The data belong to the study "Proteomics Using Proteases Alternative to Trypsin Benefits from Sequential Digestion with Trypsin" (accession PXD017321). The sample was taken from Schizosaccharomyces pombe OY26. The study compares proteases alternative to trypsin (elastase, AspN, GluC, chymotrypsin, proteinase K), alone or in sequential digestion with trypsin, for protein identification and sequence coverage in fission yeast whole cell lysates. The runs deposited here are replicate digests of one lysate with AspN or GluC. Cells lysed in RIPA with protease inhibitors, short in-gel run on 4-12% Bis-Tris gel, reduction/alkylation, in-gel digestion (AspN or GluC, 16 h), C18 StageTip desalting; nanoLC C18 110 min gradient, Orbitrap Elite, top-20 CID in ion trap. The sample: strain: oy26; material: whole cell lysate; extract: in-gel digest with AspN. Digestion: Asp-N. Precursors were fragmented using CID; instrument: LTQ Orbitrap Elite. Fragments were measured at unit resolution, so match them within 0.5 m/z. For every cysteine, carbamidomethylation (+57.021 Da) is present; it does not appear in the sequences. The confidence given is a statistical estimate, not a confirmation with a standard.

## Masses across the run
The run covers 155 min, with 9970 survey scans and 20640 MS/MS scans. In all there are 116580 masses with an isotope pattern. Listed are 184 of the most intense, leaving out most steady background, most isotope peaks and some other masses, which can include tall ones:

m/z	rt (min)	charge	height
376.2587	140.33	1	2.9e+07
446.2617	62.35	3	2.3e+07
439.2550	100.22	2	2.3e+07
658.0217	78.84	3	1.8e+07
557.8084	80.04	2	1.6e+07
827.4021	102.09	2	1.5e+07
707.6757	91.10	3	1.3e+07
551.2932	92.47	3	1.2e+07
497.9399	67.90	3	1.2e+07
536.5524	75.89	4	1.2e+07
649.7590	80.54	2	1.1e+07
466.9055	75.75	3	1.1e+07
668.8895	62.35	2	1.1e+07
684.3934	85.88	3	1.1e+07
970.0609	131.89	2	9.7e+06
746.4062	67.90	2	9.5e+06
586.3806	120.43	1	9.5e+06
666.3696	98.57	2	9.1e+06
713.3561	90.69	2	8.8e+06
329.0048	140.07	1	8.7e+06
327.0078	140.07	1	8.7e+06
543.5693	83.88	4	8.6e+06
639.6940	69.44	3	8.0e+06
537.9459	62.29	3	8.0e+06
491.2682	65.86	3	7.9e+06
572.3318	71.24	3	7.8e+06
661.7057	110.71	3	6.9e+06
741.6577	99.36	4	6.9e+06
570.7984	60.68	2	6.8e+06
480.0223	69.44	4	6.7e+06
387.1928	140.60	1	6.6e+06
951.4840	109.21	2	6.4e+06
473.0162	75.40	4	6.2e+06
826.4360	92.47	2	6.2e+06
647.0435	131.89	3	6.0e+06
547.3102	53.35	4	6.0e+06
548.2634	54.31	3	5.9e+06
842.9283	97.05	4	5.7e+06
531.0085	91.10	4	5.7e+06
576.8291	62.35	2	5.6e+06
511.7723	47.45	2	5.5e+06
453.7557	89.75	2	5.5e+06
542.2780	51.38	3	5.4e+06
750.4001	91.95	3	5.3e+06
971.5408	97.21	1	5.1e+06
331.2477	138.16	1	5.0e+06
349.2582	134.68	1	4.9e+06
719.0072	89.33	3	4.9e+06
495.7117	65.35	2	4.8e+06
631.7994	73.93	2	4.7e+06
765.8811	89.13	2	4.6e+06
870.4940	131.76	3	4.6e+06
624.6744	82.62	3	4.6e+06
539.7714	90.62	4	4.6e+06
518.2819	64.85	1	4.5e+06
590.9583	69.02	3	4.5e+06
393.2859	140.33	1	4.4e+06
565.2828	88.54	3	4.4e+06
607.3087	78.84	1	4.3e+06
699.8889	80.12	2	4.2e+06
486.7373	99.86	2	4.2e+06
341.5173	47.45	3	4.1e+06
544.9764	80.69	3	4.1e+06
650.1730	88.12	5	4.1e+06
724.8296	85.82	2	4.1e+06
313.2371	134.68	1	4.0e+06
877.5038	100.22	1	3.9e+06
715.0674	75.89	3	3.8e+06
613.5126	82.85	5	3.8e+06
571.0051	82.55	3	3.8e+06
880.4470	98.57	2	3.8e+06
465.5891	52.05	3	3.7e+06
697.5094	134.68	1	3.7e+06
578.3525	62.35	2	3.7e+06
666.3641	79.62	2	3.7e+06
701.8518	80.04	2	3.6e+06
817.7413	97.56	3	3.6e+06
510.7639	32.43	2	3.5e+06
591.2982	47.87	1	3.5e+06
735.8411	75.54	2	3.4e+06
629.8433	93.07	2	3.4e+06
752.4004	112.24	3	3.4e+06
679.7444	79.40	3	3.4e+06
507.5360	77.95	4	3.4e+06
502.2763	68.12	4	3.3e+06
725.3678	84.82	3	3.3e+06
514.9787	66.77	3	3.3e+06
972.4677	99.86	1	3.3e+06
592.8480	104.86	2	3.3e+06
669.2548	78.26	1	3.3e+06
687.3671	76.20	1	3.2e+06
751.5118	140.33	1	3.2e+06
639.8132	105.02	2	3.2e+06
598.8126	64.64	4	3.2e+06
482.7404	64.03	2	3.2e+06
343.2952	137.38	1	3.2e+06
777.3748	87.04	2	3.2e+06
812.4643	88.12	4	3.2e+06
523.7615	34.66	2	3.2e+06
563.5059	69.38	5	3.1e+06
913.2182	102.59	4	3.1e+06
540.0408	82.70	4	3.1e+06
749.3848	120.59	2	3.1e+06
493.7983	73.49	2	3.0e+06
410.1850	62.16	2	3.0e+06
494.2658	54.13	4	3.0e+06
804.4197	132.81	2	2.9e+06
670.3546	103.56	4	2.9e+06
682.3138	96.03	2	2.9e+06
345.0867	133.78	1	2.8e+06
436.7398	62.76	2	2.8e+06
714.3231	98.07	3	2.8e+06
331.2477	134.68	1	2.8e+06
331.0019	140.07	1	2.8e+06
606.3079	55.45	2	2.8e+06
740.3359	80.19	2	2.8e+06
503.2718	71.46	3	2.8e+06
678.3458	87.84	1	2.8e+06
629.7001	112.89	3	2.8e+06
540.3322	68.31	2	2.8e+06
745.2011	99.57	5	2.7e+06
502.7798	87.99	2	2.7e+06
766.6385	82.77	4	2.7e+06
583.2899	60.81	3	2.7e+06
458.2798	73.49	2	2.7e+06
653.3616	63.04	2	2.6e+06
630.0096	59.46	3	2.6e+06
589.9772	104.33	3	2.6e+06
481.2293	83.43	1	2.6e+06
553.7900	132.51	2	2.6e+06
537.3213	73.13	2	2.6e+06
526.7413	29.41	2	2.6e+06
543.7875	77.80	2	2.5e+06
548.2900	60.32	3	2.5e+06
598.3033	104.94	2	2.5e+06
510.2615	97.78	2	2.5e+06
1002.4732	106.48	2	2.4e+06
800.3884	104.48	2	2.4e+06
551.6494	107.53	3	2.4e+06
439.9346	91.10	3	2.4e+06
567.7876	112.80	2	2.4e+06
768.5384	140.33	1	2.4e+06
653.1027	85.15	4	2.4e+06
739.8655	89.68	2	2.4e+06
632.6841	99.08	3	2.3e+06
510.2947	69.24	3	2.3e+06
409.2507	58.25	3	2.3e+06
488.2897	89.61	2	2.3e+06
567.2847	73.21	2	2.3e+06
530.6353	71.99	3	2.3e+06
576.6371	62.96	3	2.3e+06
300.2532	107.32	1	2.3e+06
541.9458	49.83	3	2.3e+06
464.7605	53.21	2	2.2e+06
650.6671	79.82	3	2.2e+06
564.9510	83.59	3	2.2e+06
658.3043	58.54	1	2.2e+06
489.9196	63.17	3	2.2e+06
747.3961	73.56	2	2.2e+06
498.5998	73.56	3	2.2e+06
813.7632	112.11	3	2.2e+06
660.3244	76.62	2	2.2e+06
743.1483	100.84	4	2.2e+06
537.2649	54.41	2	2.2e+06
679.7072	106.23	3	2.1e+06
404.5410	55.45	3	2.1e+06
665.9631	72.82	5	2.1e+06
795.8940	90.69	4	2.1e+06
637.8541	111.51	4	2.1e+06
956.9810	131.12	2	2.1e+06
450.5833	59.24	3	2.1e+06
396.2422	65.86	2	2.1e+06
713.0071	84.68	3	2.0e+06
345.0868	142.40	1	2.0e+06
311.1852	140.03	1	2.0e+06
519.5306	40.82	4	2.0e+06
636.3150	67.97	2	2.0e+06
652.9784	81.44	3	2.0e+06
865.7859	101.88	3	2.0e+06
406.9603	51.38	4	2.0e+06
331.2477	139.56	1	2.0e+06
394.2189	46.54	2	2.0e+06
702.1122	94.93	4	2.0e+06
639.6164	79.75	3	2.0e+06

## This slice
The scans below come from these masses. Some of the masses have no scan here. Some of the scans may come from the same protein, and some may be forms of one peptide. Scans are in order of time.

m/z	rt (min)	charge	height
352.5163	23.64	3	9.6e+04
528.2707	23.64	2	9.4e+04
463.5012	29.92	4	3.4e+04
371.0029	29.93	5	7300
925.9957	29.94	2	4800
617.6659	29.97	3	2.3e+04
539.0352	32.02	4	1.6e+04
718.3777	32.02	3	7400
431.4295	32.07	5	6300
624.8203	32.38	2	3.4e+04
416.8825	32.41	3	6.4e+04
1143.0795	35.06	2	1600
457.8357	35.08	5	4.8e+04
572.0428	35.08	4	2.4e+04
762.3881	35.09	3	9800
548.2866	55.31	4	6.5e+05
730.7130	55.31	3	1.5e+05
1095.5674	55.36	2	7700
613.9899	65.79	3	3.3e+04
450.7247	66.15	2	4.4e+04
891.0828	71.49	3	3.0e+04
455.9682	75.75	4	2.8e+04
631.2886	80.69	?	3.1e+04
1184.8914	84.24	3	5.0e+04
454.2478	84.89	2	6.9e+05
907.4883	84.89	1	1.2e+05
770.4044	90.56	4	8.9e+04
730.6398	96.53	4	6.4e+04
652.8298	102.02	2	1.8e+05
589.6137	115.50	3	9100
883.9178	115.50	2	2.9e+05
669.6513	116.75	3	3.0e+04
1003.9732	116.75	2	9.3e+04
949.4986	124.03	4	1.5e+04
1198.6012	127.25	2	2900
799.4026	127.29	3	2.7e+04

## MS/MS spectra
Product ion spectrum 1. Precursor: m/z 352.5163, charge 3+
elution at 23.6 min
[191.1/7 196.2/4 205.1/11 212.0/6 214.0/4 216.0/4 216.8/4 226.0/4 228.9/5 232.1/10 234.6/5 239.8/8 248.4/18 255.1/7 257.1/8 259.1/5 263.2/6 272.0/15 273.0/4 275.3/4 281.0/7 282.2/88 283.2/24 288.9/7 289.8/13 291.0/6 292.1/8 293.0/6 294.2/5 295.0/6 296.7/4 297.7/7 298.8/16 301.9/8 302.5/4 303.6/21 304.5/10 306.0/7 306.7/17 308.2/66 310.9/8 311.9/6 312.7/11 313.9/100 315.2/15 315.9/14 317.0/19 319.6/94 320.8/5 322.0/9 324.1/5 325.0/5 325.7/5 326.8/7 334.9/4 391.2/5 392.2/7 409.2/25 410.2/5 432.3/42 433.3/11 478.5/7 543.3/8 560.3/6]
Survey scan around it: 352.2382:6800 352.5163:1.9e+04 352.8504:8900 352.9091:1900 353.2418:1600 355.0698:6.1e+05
Assignment: DRHSQTGRV [99%]
Protein: Ribosome-associated protein oga1 (oga1, O42914)
Annotation: b3^2 (205.1) | b4-H2O^2 (239.8) | b5^2 (312.7) | b8^3 (313.9) | b3 (409.2) | b3+i (410.2) | y4 (432.3) | y4+i (433.3) | y5 (560.3)

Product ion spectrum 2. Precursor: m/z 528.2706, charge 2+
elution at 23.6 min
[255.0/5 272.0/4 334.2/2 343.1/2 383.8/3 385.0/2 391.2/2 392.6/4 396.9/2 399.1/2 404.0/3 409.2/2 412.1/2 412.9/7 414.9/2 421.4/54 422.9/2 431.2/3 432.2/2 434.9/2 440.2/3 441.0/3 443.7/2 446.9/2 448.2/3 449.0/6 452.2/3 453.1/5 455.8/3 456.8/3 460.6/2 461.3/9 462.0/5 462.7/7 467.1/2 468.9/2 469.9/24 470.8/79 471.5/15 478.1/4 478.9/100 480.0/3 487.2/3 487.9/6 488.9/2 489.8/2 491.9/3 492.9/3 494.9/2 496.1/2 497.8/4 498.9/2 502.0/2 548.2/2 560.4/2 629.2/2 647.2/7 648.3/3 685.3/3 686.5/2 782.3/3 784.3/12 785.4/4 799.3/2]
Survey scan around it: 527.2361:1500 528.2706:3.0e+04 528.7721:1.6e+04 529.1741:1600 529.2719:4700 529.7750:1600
Assignment: DRHSQTGRV [99%]
Protein: Ribosome-associated protein oga1 (oga1, O42914)
Annotation: b2-NH3 (255.0) | b2 (272.0) | b8^2 (469.9) | y8^2 (470.8) | b4-H2O (478.1) | y5 (560.4) | y6 (647.2) | y6+i (648.3) | b7 (782.3) | y7 (784.3) | y7+i (785.4)

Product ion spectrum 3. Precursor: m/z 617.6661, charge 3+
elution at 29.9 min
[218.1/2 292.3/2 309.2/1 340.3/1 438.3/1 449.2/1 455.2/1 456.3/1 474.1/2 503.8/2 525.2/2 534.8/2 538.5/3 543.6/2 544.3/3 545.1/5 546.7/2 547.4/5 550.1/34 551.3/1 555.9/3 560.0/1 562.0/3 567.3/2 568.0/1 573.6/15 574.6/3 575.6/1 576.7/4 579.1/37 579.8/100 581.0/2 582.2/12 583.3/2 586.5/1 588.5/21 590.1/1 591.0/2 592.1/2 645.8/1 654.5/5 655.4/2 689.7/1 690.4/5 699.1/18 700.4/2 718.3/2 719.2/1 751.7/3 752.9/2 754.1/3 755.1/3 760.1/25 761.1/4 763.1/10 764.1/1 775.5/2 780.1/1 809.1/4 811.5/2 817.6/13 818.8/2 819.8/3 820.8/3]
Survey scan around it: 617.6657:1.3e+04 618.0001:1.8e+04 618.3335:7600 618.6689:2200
Assignment: DPNQPTPRERTVNKKA [90%]
Protein: Ribosome-associated protein oga1 (oga1, O42914)
Annotation: y15^3 (579.8) | b15-H2O^3 (582.2) | y12^2 (699.1) | y13^2 (763.1) | b14^2 (817.6)

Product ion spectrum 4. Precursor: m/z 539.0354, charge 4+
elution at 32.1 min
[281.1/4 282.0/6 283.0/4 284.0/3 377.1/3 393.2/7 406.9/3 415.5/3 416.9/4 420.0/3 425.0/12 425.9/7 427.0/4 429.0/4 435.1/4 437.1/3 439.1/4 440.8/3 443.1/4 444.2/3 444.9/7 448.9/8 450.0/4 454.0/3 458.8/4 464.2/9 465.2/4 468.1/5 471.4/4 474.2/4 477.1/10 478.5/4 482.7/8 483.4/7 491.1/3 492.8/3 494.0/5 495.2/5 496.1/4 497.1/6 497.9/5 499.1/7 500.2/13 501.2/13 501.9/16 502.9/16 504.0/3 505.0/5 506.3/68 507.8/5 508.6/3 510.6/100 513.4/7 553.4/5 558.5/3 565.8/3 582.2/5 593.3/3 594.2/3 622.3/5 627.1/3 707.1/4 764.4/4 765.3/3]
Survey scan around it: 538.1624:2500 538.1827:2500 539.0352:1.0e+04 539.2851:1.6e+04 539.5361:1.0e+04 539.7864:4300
Assignment: DQPRRRRQAPQGNEAFAR [90%]
Protein: Ribosome-associated protein oga1 (oga1, O42914)
Annotation: y3 (393.2) | y4 (464.2) | b12-H2O^3 (477.1) | b4 (497.1) | y5 (593.3) | y7 (764.4)

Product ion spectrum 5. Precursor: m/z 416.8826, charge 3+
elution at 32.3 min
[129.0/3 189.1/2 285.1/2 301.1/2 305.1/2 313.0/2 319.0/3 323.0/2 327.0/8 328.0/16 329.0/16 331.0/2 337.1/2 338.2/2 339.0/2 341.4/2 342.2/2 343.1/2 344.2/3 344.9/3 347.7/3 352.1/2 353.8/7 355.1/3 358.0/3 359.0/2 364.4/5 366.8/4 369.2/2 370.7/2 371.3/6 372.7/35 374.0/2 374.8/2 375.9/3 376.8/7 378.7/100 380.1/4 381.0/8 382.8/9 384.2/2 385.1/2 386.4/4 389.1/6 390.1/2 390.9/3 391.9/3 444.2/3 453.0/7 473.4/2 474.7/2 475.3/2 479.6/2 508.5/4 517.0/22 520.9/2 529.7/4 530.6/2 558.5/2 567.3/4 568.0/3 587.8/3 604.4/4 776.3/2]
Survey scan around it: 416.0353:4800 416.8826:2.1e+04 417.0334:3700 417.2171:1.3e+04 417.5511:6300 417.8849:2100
Assignment: DTKKATERGWG [99%]
Protein: Ribosome-associated protein oga1 (oga1, O42914)
Annotation: a2 (189.1) | y3-H2O (301.1) | b3-NH3 (328.0) | y10-H2O^3 (372.7) | y10^3 or b7-H2O^2 (378.7) | y8^2 (453.0) | y4 (475.3) | y9^2 (517.0) | y10^2 (567.3) | y5 (604.4)

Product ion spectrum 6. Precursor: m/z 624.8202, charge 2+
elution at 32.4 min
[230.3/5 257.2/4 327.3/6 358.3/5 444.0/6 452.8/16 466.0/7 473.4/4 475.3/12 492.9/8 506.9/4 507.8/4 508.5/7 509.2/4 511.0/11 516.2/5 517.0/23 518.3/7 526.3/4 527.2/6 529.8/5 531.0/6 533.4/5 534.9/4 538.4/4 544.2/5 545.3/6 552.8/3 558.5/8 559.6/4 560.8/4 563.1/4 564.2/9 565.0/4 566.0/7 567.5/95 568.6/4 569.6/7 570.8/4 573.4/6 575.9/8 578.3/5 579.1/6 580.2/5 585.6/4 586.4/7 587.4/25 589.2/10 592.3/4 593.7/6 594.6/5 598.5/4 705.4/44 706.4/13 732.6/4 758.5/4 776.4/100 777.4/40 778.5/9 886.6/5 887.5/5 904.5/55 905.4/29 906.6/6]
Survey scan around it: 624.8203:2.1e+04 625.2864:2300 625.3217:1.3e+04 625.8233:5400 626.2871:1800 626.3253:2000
The same neutral mass as scan 5, at another charge and at about the same time. The peaks in common include scan 5's y4, y8^2, y9^2 and y10^2.
Assignment: DTKKATERGWG [99%]
Protein: Ribosome-associated protein oga1 (oga1, O42914)
Annotation: b3-H2O (327.3) | y8^2 (452.8) | b4 (473.4) | y4 (475.3) | y9^2 (517.0) | b5-H2O (526.3) | b5 (544.2) | y10-H2O^2 (558.5) | y10^2 (567.5) | y5-H2O (586.4) | b10^2 or y5-NH3 (587.4) | y6 (705.4) | y6+i (706.4) | y7 (776.4) | y7+i (777.4) | y8-NH3 (887.5) | y8 (904.5) | y8+i (905.4)

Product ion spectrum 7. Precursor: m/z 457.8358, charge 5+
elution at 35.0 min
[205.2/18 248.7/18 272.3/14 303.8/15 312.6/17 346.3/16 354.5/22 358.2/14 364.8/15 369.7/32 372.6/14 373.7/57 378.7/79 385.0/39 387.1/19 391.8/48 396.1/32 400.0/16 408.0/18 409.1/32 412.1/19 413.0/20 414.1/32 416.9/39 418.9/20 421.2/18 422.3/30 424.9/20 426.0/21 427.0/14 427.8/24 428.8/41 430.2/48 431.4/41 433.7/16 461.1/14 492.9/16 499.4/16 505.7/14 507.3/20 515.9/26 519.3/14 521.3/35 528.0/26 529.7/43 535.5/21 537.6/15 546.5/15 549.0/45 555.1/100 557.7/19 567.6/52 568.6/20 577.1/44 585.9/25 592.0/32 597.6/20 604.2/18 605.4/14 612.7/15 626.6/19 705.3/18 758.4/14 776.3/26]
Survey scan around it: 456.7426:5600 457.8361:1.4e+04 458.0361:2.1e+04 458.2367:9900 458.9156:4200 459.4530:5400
Compared with scan 6, the neutral mass is about 1036.52 Da heavier. Recurring here: that scan's y6, y7 and y10^2.
Assignment: DRHSQTGRVDTKKATERGWG [99%]
Protein: Ribosome-associated protein oga1 (oga1, O42914)
Annotation: b3^2 (205.2) | b4^2 (248.7) | b5^2 (312.6) | y10^3 (378.7) | b10^3 (385.0) | b7^2 (391.8) | b3 (409.1) | y11^3 (416.9) | b9^2 (519.3) | y14^3 (521.3) | y10^2 (567.6) | b10^2 (577.1) | y5 (604.2) | y6 (705.3) | y7 (776.3)

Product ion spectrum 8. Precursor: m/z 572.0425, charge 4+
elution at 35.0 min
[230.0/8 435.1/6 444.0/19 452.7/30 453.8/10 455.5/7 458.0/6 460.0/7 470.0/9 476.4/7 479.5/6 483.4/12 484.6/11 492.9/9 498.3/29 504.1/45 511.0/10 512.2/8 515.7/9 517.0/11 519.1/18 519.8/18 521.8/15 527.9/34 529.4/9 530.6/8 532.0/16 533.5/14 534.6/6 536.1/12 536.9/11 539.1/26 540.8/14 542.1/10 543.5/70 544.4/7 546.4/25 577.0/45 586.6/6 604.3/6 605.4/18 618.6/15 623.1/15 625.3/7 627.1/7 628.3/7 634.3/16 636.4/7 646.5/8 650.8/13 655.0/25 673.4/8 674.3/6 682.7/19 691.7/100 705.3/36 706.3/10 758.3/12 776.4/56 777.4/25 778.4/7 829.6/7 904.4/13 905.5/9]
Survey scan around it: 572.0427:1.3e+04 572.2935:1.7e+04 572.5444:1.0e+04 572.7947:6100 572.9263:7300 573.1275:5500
The same neutral mass as scan 7, at another charge and at about the same time. The peaks in common include scan 7's b10^2, y5, y6 and y7.
Assignment: DRHSQTGRVDTKKATERGWG [90%]
Protein: Ribosome-associated protein oga1 (oga1, O42914)
Annotation: y8^2 (452.7) | b13^3 (504.1) | b14^3 (527.9) | b10^2 (577.0) | y5 (604.3) | b12^2 (691.7) | y6 (705.3) | y6+i (706.3) | y7-H2O (758.3) | y7 (776.4) | y7+i (777.4) | y8 (904.4) | y8+i (905.5)

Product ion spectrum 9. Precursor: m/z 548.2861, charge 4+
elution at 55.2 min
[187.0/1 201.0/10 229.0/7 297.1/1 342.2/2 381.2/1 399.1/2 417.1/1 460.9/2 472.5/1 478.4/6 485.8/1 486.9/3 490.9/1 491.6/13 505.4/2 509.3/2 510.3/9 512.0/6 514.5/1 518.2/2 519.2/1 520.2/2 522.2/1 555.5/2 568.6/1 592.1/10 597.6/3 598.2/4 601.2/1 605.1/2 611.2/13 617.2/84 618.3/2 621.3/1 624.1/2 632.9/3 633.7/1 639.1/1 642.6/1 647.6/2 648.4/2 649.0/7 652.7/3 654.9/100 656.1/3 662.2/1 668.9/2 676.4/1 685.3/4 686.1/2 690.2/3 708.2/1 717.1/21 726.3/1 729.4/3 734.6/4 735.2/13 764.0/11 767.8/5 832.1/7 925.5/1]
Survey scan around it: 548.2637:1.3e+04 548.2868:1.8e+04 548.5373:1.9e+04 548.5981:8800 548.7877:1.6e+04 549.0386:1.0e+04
Assignment: DLLGEETPAATTTEKKTAASR [99%]
Protein: Ribosome-associated protein oga1 (oga1, O42914)
Annotation: a2 (201.0) | b2 (229.0) | y14^3 (478.4) | b5-H2O (510.3) | y15^3 (512.0) | y17-H2O^3 or b12-NH3^2 (592.1) | y11^2 (597.6) | y17^3 (598.2) | y18-H2O^3 (611.2) | y18^3 (617.2) | y12^2 (632.9) | y19^3 (654.9) | y14^2 (717.1) | y16^2 (832.1)

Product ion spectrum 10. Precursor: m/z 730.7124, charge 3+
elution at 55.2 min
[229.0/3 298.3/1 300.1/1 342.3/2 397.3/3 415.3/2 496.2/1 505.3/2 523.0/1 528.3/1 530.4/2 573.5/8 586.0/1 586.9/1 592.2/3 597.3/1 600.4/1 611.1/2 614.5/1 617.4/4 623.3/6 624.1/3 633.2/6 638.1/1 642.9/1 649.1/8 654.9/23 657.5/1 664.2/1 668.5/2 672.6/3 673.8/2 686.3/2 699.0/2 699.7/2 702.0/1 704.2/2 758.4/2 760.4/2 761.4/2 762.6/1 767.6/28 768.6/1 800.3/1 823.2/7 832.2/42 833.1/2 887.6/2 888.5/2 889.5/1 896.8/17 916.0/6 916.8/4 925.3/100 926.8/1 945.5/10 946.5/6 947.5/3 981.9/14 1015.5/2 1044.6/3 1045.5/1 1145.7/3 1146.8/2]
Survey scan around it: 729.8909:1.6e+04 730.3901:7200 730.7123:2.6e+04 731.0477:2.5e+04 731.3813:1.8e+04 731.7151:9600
Same neutral mass as scan 9, at another charge and at about the same time. Recurring here: scan 9's b2, y16^2 and y19^3.
Assignment: DLLGEETPAATTTEKKTAASR [99%]
Protein: Ribosome-associated protein oga1 (oga1, O42914)
Annotation: b2 (229.0) | b3 (342.3) | y19^3 (654.9) | y7 (761.4) | y7+i (762.6) | y15^2 (767.6) | y16^2 (832.2) | y17^2 (896.8) | y18-H2O^2 (916.0) | y18^2 (925.3) | y19^2 (981.9)

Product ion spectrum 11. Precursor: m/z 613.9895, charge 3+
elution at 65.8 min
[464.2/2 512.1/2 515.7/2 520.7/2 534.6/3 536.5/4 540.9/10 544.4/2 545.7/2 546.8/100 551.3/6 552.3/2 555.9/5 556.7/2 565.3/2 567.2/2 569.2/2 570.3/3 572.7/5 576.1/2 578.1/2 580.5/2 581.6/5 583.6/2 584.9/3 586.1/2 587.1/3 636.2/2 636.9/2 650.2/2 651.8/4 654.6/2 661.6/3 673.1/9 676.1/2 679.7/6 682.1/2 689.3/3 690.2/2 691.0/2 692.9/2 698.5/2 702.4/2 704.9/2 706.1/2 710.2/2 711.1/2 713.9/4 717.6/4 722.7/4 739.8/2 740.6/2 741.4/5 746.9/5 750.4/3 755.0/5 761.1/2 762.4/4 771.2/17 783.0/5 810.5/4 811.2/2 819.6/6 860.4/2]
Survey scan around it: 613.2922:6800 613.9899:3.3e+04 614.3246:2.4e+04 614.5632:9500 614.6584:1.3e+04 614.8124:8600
Assignment: DSPPVPRELVAQSTTSR [99%]
Protein: Ribosome-associated protein oga1 (oga1, O42914)
Annotation: y4 (464.2) | y15-H2O^3 (540.9) | y5 (551.3) | y5+i (552.3) | y12^2 (673.1) | y7 (750.4) | y14^2 (771.2)

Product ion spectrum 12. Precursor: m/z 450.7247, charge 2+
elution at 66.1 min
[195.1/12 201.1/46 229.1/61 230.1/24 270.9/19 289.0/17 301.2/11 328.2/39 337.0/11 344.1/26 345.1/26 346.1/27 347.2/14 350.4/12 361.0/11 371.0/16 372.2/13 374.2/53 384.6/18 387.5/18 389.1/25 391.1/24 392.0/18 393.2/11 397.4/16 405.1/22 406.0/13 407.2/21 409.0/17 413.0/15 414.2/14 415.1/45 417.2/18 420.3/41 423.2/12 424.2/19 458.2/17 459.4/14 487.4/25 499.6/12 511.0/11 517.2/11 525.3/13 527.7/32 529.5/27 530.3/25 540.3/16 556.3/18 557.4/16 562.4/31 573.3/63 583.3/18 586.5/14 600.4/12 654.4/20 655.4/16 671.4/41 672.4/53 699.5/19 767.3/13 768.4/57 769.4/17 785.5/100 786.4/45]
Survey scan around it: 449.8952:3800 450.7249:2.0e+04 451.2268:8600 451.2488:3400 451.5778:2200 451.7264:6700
Assignment: DLVNSAANP [95%]
Protein: Ribosome-associated protein oga1 (oga1, O42914)
Annotation: a2 (201.1) | b2 (229.1) | y3 (301.2) | b3 (328.2) | y4 (372.2) | y6 (573.3) | b6-NH3 (583.3) | b6 (600.4) | b7-NH3 or y7-H2O (654.4) | b7 (671.4) | y7 (672.4) | y8 (785.5) | y8+i (786.4)

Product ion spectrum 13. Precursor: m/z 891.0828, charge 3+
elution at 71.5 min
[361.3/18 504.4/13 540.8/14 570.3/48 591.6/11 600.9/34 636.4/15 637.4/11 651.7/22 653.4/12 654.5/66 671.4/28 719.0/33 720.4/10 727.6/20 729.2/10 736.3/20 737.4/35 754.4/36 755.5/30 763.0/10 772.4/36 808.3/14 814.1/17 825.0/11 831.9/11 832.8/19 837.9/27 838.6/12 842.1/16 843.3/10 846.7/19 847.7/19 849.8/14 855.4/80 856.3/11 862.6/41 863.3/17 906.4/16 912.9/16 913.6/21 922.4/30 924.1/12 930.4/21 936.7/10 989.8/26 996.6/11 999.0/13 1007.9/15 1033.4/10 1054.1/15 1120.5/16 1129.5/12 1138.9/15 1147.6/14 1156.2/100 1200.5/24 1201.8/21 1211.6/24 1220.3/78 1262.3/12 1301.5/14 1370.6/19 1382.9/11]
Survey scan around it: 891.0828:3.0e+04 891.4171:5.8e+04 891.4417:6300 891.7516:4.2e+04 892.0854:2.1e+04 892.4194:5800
Assignment: DVAENEGNTPSGAQTPAAEEENVKTL [90%]
Protein: Ribosome-associated protein oga1 (oga1, O42914)
Annotation: y3 (361.3) | y11^2 (600.9) | b15^2 (736.3) | y17-H2O^2 (862.6) | y18^2 (922.4) | b9 (930.4) | y20^2 (1007.9) | y22^2 (1129.5) | b23^2 (1156.2) | y11 (1200.5) | b24^2 (1220.3) | b14 (1370.6)

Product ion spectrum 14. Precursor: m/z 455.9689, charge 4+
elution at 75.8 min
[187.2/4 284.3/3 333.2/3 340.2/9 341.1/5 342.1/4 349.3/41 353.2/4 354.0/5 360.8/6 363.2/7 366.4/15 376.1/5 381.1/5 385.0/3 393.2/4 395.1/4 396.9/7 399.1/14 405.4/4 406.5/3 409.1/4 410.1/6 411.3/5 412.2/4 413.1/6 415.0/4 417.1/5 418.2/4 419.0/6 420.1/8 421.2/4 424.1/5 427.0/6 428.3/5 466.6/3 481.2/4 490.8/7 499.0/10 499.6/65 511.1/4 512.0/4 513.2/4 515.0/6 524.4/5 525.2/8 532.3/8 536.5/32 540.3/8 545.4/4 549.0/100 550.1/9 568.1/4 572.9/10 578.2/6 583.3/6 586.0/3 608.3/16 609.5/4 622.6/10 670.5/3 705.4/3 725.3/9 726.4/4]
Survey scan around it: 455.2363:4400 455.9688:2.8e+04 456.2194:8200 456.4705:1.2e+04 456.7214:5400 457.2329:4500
Assignment: DVHEPFVYNHFRNF [99%]
Protein: RNA polymerase II-associated protein 1 homolog (SPAC664.03, Q9US06)
Annotation: y8^3 (366.4) | b4 (481.2) | y7^2 (499.6) | y12^3 (536.5) | y8^2 (549.0) | b5 (578.2) | y4 (583.3) | y9^2 (622.6) | b6 (725.3) | b6+i (726.4)

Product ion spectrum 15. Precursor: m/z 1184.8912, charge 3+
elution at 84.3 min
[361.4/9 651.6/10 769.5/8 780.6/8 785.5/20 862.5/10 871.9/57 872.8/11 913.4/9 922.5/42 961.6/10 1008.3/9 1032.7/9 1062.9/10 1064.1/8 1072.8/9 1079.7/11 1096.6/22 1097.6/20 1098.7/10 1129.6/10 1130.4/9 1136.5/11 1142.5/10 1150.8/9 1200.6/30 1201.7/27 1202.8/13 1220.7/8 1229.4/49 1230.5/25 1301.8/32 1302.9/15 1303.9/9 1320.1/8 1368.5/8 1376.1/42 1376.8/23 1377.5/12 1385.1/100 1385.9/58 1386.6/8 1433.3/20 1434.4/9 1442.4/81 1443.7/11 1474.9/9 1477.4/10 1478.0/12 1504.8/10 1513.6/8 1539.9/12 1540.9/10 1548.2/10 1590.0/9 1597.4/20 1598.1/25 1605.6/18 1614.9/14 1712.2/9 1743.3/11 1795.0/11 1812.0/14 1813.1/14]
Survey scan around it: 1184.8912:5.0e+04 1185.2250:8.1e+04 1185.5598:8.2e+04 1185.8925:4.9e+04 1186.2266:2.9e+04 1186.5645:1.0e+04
Compared with scan 13, this peptide measures about 881.43 Da heavier. The peaks in common include that scan's y3 and y11. Moved by the same mass: that scan's b9 to 1812.0 (b18 here).
Assignment: DLVNSAANPDVAENEGNTPSGAQTPAAEEENVKTL [90%]
Protein: Ribosome-associated protein oga1 (oga1, O42914)
Annotation: y3 (361.4) | y12^2 (651.6) | b8 (785.5) | y17^2 (871.9) | y8 (961.6) | y9 (1032.7) | b22^2 (1062.9) | b11-NH3 (1079.7) | b11 (1096.6) | y11 (1200.6) | y11+i (1201.7) | y24^2 (1229.4) | y12 (1301.8) | y12+i (1302.9) | y27^2 (1385.1) | y29^2 (1477.4) | b15 or y15-H2O (1539.9) | b18 (1812.0) | b18+i (1813.1)

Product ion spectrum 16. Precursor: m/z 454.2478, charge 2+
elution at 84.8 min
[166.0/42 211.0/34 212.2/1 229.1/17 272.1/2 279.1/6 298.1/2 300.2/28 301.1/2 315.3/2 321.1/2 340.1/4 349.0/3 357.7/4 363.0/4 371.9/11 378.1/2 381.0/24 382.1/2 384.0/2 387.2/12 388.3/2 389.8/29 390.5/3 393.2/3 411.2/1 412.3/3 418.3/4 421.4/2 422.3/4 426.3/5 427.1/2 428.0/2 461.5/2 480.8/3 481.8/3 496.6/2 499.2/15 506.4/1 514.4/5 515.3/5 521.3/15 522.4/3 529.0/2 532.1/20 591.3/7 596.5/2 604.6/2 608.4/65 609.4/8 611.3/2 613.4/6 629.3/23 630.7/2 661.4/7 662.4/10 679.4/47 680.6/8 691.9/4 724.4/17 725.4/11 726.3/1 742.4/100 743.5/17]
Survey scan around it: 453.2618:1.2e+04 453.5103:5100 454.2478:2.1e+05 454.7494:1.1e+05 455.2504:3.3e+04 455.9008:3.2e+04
Assignment: (+42.01)-SVASKNLF [99%]
Protein: Ribosome-associated protein oga1 (oga1, O42914)
Annotation: y1 (166.0) | b2-H2O (211.0) | b2 (229.1) | a3 (272.1) | y2 (279.1) | b3 (300.2) | b7^2 (371.9) | b4 (387.2) | b4+i (388.3) | y7^2 (389.8) | y3 (393.2) | b5 (515.3) | y4 (521.3) | y4+i (522.4) | y5-NH3 (591.3) | y5 (608.4) | y5+i (609.4) | b6 (629.3) | y6-H2O (661.4) | y6-NH3 (662.4) | y6 (679.4) | y6+i (680.6) | b7-H2O (724.4) | b7 (742.4) | b7+i (743.5)

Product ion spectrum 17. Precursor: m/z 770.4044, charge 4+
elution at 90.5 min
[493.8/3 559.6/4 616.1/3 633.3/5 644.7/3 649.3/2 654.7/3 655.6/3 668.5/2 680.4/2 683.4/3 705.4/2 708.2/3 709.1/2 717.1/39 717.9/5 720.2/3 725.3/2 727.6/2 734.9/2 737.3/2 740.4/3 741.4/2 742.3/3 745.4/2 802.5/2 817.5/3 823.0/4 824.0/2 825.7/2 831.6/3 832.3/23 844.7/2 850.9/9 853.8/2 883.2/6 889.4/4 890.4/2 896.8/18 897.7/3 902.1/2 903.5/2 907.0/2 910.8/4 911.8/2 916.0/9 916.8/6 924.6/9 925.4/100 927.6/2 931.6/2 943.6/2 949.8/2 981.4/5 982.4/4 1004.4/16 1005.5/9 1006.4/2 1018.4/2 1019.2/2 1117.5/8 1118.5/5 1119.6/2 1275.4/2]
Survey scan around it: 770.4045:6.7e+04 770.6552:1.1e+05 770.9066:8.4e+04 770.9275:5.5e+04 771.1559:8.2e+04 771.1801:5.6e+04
Against scan 10, the neutral mass is about 888.47 Da heavier. Recurring here: scan 10's y16^2, y17^2, y18^2 and y19^2. Shifted by that mass: scan 10's b2 to 1117.5 (b10 here).
Assignment: (+42.01)-SVASKNLFDLLGEETPAATTTEKKTAASR [99%]
Protein: Ribosome-associated protein oga1 (oga1, O42914)
Annotation: y6 (633.3) | y14^2 (717.1) | b7 (742.3) | y16^2 (832.3) | b8 (889.4) | y17^2 (896.8) | y18-H2O^2 or b26^3 (916.0) | y18^2 (925.4) | y19^2 (981.4) | b9 (1004.4) | b9+i (1005.5) | b10 (1117.5) | b10+i (1118.5)

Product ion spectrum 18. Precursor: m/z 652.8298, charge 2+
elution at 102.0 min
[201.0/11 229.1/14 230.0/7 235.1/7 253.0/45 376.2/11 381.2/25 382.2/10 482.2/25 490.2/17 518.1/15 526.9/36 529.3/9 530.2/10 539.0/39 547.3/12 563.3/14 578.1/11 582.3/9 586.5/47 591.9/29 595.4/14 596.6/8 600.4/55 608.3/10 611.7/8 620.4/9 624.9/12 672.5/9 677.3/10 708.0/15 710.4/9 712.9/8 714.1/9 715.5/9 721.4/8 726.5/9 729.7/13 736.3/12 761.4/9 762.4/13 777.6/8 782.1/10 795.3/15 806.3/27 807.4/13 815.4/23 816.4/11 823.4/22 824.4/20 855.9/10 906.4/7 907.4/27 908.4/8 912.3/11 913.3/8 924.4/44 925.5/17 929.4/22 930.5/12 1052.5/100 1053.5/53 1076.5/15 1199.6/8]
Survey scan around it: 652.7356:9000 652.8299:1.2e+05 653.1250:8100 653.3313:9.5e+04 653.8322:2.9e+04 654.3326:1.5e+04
Assignment: DLFNYGLTKFS [95%] / DLFNGYLTKFS [5%]
Two adjacent residues could be the other way round.
Protein: Protein rds1 (rds1, P53693)
Annotation (best match): a2 (201.0) | b2 (229.1) | y2-H2O (235.1) | y2 (253.0) | b3 (376.2) | y3 (381.2) | y4 (482.2) | b4 (490.2) | b9^2 (526.9) | y9^2 (539.0) | y5 or y10^2 (595.4) | b10^2 (600.4) | b7-NH3 (806.3) | b7-NH3+i (807.4) | y7 (815.4) | y7+i (816.4) | b7 (823.4) | b8-H2O (906.4) | b8-NH3 (907.4) | b8-NH3+i (908.4) | b8 (924.4) | b8+i (925.5) | y8 (929.4) | y8+i (930.5) | b9 (1052.5) | b9+i (1053.5) | y9 (1076.5) | b10 (1199.6)

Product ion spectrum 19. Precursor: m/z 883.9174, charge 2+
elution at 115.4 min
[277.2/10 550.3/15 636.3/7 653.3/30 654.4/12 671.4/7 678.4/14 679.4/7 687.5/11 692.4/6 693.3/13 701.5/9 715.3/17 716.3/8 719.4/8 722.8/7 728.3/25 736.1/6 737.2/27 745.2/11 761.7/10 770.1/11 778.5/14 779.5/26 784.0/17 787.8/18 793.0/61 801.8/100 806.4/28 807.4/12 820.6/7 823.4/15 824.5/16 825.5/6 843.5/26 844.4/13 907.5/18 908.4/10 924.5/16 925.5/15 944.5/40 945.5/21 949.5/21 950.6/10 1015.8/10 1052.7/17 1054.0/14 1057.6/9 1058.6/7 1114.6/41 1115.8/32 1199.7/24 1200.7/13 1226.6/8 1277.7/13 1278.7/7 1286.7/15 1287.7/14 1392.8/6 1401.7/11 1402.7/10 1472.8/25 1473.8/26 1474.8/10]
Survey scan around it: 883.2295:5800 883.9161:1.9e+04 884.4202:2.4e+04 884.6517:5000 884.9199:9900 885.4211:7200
Relative to scan 18, the neutral mass is about 462.18 Da heavier. Shared peaks include that scan's b7, b8, b9 and b10. Moved by the same mass, divided by the ion's charge: scan 18's y2 to 715.3 (y6 here), y3 to 843.5 (y7 here), y4 to 944.5 (y8 here), y7 to 1277.7 (y11 here), y9^2 to 770.1 (y13^2 here).
Assignment: DLFNYGLTKFSDAEF [99%]
Protein: Protein rds1 (rds1, P53693)
Annotation: y2-H2O (277.2) | y5-H2O (550.3) | b5-NH3 (636.3) | b5 (653.3) | b5+i (654.4) | y12-H2O^2 (687.5) | b6-H2O (692.4) | b6-NH3 (693.3) | b12^2 (701.5) | y6 (715.3) | y6+i (716.3) | y13^2 (770.1) | b14^2 (801.8) | b7-NH3 (806.4) | b7-NH3+i (807.4) | b7 (823.4) | y7 (843.5) | y7+i (844.4) | b8-NH3 (907.5) | b8-NH3+i (908.4) | b8 (924.5) | y8 (944.5) | y8+i (945.5) | b9 (1052.7) | y9 (1057.6) | y9+i (1058.6) | y10 (1114.6) | b10 (1199.7) | b10+i (1200.7) | y11 (1277.7) | y11+i (1278.7) | b11 (1286.7) | b11+i (1287.7) | b12 (1401.7) | b12+i (1402.7) | b13 (1472.8) | b13+i (1473.8)

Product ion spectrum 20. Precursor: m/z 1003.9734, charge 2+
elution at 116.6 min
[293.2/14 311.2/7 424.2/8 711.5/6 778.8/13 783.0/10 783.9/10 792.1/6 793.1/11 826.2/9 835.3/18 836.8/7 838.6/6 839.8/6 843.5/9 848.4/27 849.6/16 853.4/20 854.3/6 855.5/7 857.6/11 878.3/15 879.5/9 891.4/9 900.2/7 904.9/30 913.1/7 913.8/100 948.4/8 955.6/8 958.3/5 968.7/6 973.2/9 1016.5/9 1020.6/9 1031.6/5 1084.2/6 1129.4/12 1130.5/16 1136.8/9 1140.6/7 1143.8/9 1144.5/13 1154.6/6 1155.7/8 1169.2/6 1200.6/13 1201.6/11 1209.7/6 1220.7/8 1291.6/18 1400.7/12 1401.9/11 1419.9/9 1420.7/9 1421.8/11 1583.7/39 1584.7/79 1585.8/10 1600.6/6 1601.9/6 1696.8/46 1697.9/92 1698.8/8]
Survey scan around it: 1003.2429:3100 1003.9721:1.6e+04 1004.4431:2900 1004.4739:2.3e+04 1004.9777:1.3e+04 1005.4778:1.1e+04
Assignment: DYQSLSLALYHEYIEY [99%]
Protein: Protein rds1 (rds1, P53693)
Annotation: y2-H2O (293.2) | y2 (311.2) | y3 (424.2) | y6-H2O (835.3) | y6 (853.4) | y6+i (854.3) | b8 (878.3) | b15^2 (913.8) | y7 (1016.5) | y8 (1129.4) | b10 (1154.6) | y9 (1200.6) | y9+i (1201.6) | b11 (1291.6) | y11 (1400.7) | y11+i (1401.9) | b12 (1420.7) | b13 (1583.7) | b14 (1696.8)

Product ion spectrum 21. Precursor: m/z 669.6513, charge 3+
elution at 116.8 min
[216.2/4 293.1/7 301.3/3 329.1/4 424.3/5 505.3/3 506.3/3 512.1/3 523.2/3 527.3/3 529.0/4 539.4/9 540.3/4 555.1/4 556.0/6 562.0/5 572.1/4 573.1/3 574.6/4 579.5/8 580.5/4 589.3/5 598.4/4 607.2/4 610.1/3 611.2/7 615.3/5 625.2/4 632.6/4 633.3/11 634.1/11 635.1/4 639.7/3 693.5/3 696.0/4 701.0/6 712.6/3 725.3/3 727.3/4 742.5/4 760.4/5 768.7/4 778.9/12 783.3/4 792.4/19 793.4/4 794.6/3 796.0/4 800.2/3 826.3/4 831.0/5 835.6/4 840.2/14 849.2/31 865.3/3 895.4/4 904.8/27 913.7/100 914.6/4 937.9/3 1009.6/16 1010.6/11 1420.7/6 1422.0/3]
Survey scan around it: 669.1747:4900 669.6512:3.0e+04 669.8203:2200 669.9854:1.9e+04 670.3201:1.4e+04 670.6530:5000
The same neutral mass as scan 20, at another charge and at about the same time. Shared peaks include scan 20's b12, b15^2 and y3.
Assignment: DYQSLSLALYHEYIEY [90%]
Protein: Protein rds1 (rds1, P53693)
Annotation: y2-H2O (293.1) | y3 (424.3) | a5 (579.5) | b5-H2O (589.3) | b5 (607.2) | y11^2 (701.0) | b13^2 (792.4) | b14-H2O^2 (840.2) | b14^2 (849.2) | b15-H2O^2 or b15-NH3^2 (904.8) | b15^2 (913.7) | b12 (1420.7)

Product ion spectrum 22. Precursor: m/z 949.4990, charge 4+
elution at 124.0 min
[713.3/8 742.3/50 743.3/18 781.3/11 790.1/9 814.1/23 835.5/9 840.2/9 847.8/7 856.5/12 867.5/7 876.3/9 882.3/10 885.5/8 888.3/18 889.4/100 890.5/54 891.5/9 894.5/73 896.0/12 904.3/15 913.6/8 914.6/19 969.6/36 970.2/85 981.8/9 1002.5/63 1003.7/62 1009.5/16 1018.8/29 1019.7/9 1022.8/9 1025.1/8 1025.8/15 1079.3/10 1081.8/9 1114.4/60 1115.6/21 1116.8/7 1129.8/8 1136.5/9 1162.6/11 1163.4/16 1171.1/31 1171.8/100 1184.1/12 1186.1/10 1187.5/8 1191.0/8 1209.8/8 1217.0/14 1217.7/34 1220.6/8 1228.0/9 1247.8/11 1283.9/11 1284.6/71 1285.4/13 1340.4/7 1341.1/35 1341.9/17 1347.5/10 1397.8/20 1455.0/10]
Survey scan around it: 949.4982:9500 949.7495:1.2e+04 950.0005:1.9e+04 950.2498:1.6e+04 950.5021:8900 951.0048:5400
Assignment: DAINPNNLKILEVINEKCFDPEIIIFPTSFYK [90%]
Protein: Uncharacterized N-acetyltransferase C663.13c (SPCC663.13c, O74519)
Annotation: y6 (742.3) | y6+i (743.3) | b20^3 (781.3) | y7 (889.4) | y7+i (890.5) | b23^3 (894.5) | b16^2 (896.0) | b25^3 (969.6) | y8 (1002.5) | b26^3 (1018.8) | b20^2 (1171.1) | b22^2 (1284.6) | b23^2 (1341.1)

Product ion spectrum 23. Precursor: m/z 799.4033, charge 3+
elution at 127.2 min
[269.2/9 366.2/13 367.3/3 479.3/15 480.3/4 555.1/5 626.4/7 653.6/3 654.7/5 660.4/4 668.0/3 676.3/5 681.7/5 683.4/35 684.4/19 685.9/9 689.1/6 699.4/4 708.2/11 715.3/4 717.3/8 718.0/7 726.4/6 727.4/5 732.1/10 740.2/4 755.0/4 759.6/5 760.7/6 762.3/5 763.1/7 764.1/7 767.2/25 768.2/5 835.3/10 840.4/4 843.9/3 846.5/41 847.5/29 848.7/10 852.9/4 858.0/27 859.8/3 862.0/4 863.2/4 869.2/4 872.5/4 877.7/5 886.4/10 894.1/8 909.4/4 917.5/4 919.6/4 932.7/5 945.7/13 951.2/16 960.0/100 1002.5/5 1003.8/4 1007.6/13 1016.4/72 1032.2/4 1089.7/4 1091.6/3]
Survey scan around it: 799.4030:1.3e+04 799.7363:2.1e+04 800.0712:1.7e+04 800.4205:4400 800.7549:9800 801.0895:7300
Assignment: DFAQTLTKWSESGVYGFLPHL [99%]
Protein: Protein rds1 (rds1, P53693)
Annotation: y2 (269.2) | y3 (366.2) | y3+i (367.3) | y4 (479.3) | y4+i (480.3) | y5 (626.4) | y12^2 (653.6) | b6 (676.3) | y6 (683.4) | y6+i (684.4) | b13^2 (726.4) | b14-H2O^2 (767.2) | y7 (846.5) | y7+i (847.5) | b16^2 (886.4) | y16^2 (917.5) | y8 (945.7) | y9 (1002.5) | b18^2 (1016.4) | y18^2 (1032.2) | y10 (1089.7) | b9 (1091.6)

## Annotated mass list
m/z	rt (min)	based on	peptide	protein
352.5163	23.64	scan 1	DRHSQTGRV	oga1
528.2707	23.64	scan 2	DRHSQTGRV	oga1
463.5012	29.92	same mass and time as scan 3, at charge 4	DPNQPTPRERTVNKKA	oga1
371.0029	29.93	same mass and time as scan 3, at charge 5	DPNQPTPRERTVNKKA	oga1
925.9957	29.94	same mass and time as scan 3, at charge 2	DPNQPTPRERTVNKKA	oga1
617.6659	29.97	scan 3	DPNQPTPRERTVNKKA	oga1
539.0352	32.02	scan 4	DQPRRRRQAPQGNEAFAR	oga1
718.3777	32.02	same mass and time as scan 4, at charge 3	DQPRRRRQAPQGNEAFAR	oga1
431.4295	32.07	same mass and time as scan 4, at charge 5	DQPRRRRQAPQGNEAFAR	oga1
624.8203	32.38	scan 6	DTKKATERGWG	oga1
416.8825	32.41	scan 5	DTKKATERGWG	oga1
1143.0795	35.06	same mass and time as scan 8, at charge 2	DRHSQTGRVDTKKATERGWG	oga1
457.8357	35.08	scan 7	DRHSQTGRVDTKKATERGWG	oga1
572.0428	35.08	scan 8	DRHSQTGRVDTKKATERGWG	oga1
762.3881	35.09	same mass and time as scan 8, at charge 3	DRHSQTGRVDTKKATERGWG	oga1
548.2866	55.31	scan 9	DLLGEETPAATTTEKKTAASR	oga1
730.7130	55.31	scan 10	DLLGEETPAATTTEKKTAASR	oga1
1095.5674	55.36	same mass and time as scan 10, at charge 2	DLLGEETPAATTTEKKTAASR	oga1
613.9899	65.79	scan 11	DSPPVPRELVAQSTTSR	oga1
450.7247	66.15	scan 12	DLVNSAANP	oga1
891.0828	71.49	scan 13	DVAENEGNTPSGAQTPAAEEENVKTL	oga1
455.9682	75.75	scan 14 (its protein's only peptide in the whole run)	DVHEPFVYNHFRNF	SPAC664.03 (rests on one peptide)
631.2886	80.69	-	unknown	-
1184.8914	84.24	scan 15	DLVNSAANPDVAENEGNTPSGAQTPAAEEENVKTL	oga1
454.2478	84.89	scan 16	(+42.01)-SVASKNLF	oga1
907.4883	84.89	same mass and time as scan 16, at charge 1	(+42.01)-SVASKNLF	oga1
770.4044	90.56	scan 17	(+42.01)-SVASKNLFDLLGEETPAATTTEKKTAASR	oga1
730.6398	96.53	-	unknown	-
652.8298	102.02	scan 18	DLFNYGLTKFS	rds1
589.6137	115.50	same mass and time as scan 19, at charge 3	DLFNYGLTKFSDAEF	rds1
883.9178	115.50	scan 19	DLFNYGLTKFSDAEF	rds1
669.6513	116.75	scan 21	DYQSLSLALYHEYIEY	rds1
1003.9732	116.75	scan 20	DYQSLSLALYHEYIEY	rds1
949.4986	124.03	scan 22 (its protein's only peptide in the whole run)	DAINPNNLKILEVINEKCFDPEIIIFPTSFYK	SPCC663.13c (rests on one peptide)
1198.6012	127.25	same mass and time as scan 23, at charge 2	DFAQTLTKWSESGVYGFLPHL	rds1
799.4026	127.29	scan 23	DFAQTLTKWSESGVYGFLPHL	rds1

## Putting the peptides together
- Scans 1, 2, 3, 4, 5, 6, 7, 8, 9, 10, 11, 12, 13, 15, 16 and 17: 12 peptides of Ribosome-associated protein oga1 (oga1, O42914). These scans cover residues 2-30, 36-52, 55-88 and 123-177 of its 284 residues.
- Scans 18, 19, 20, 21 and 23: 4 peptides of Protein rds1 (rds1, P53693). These scans cover residues 78-108 and 161-181 of its 402 residues.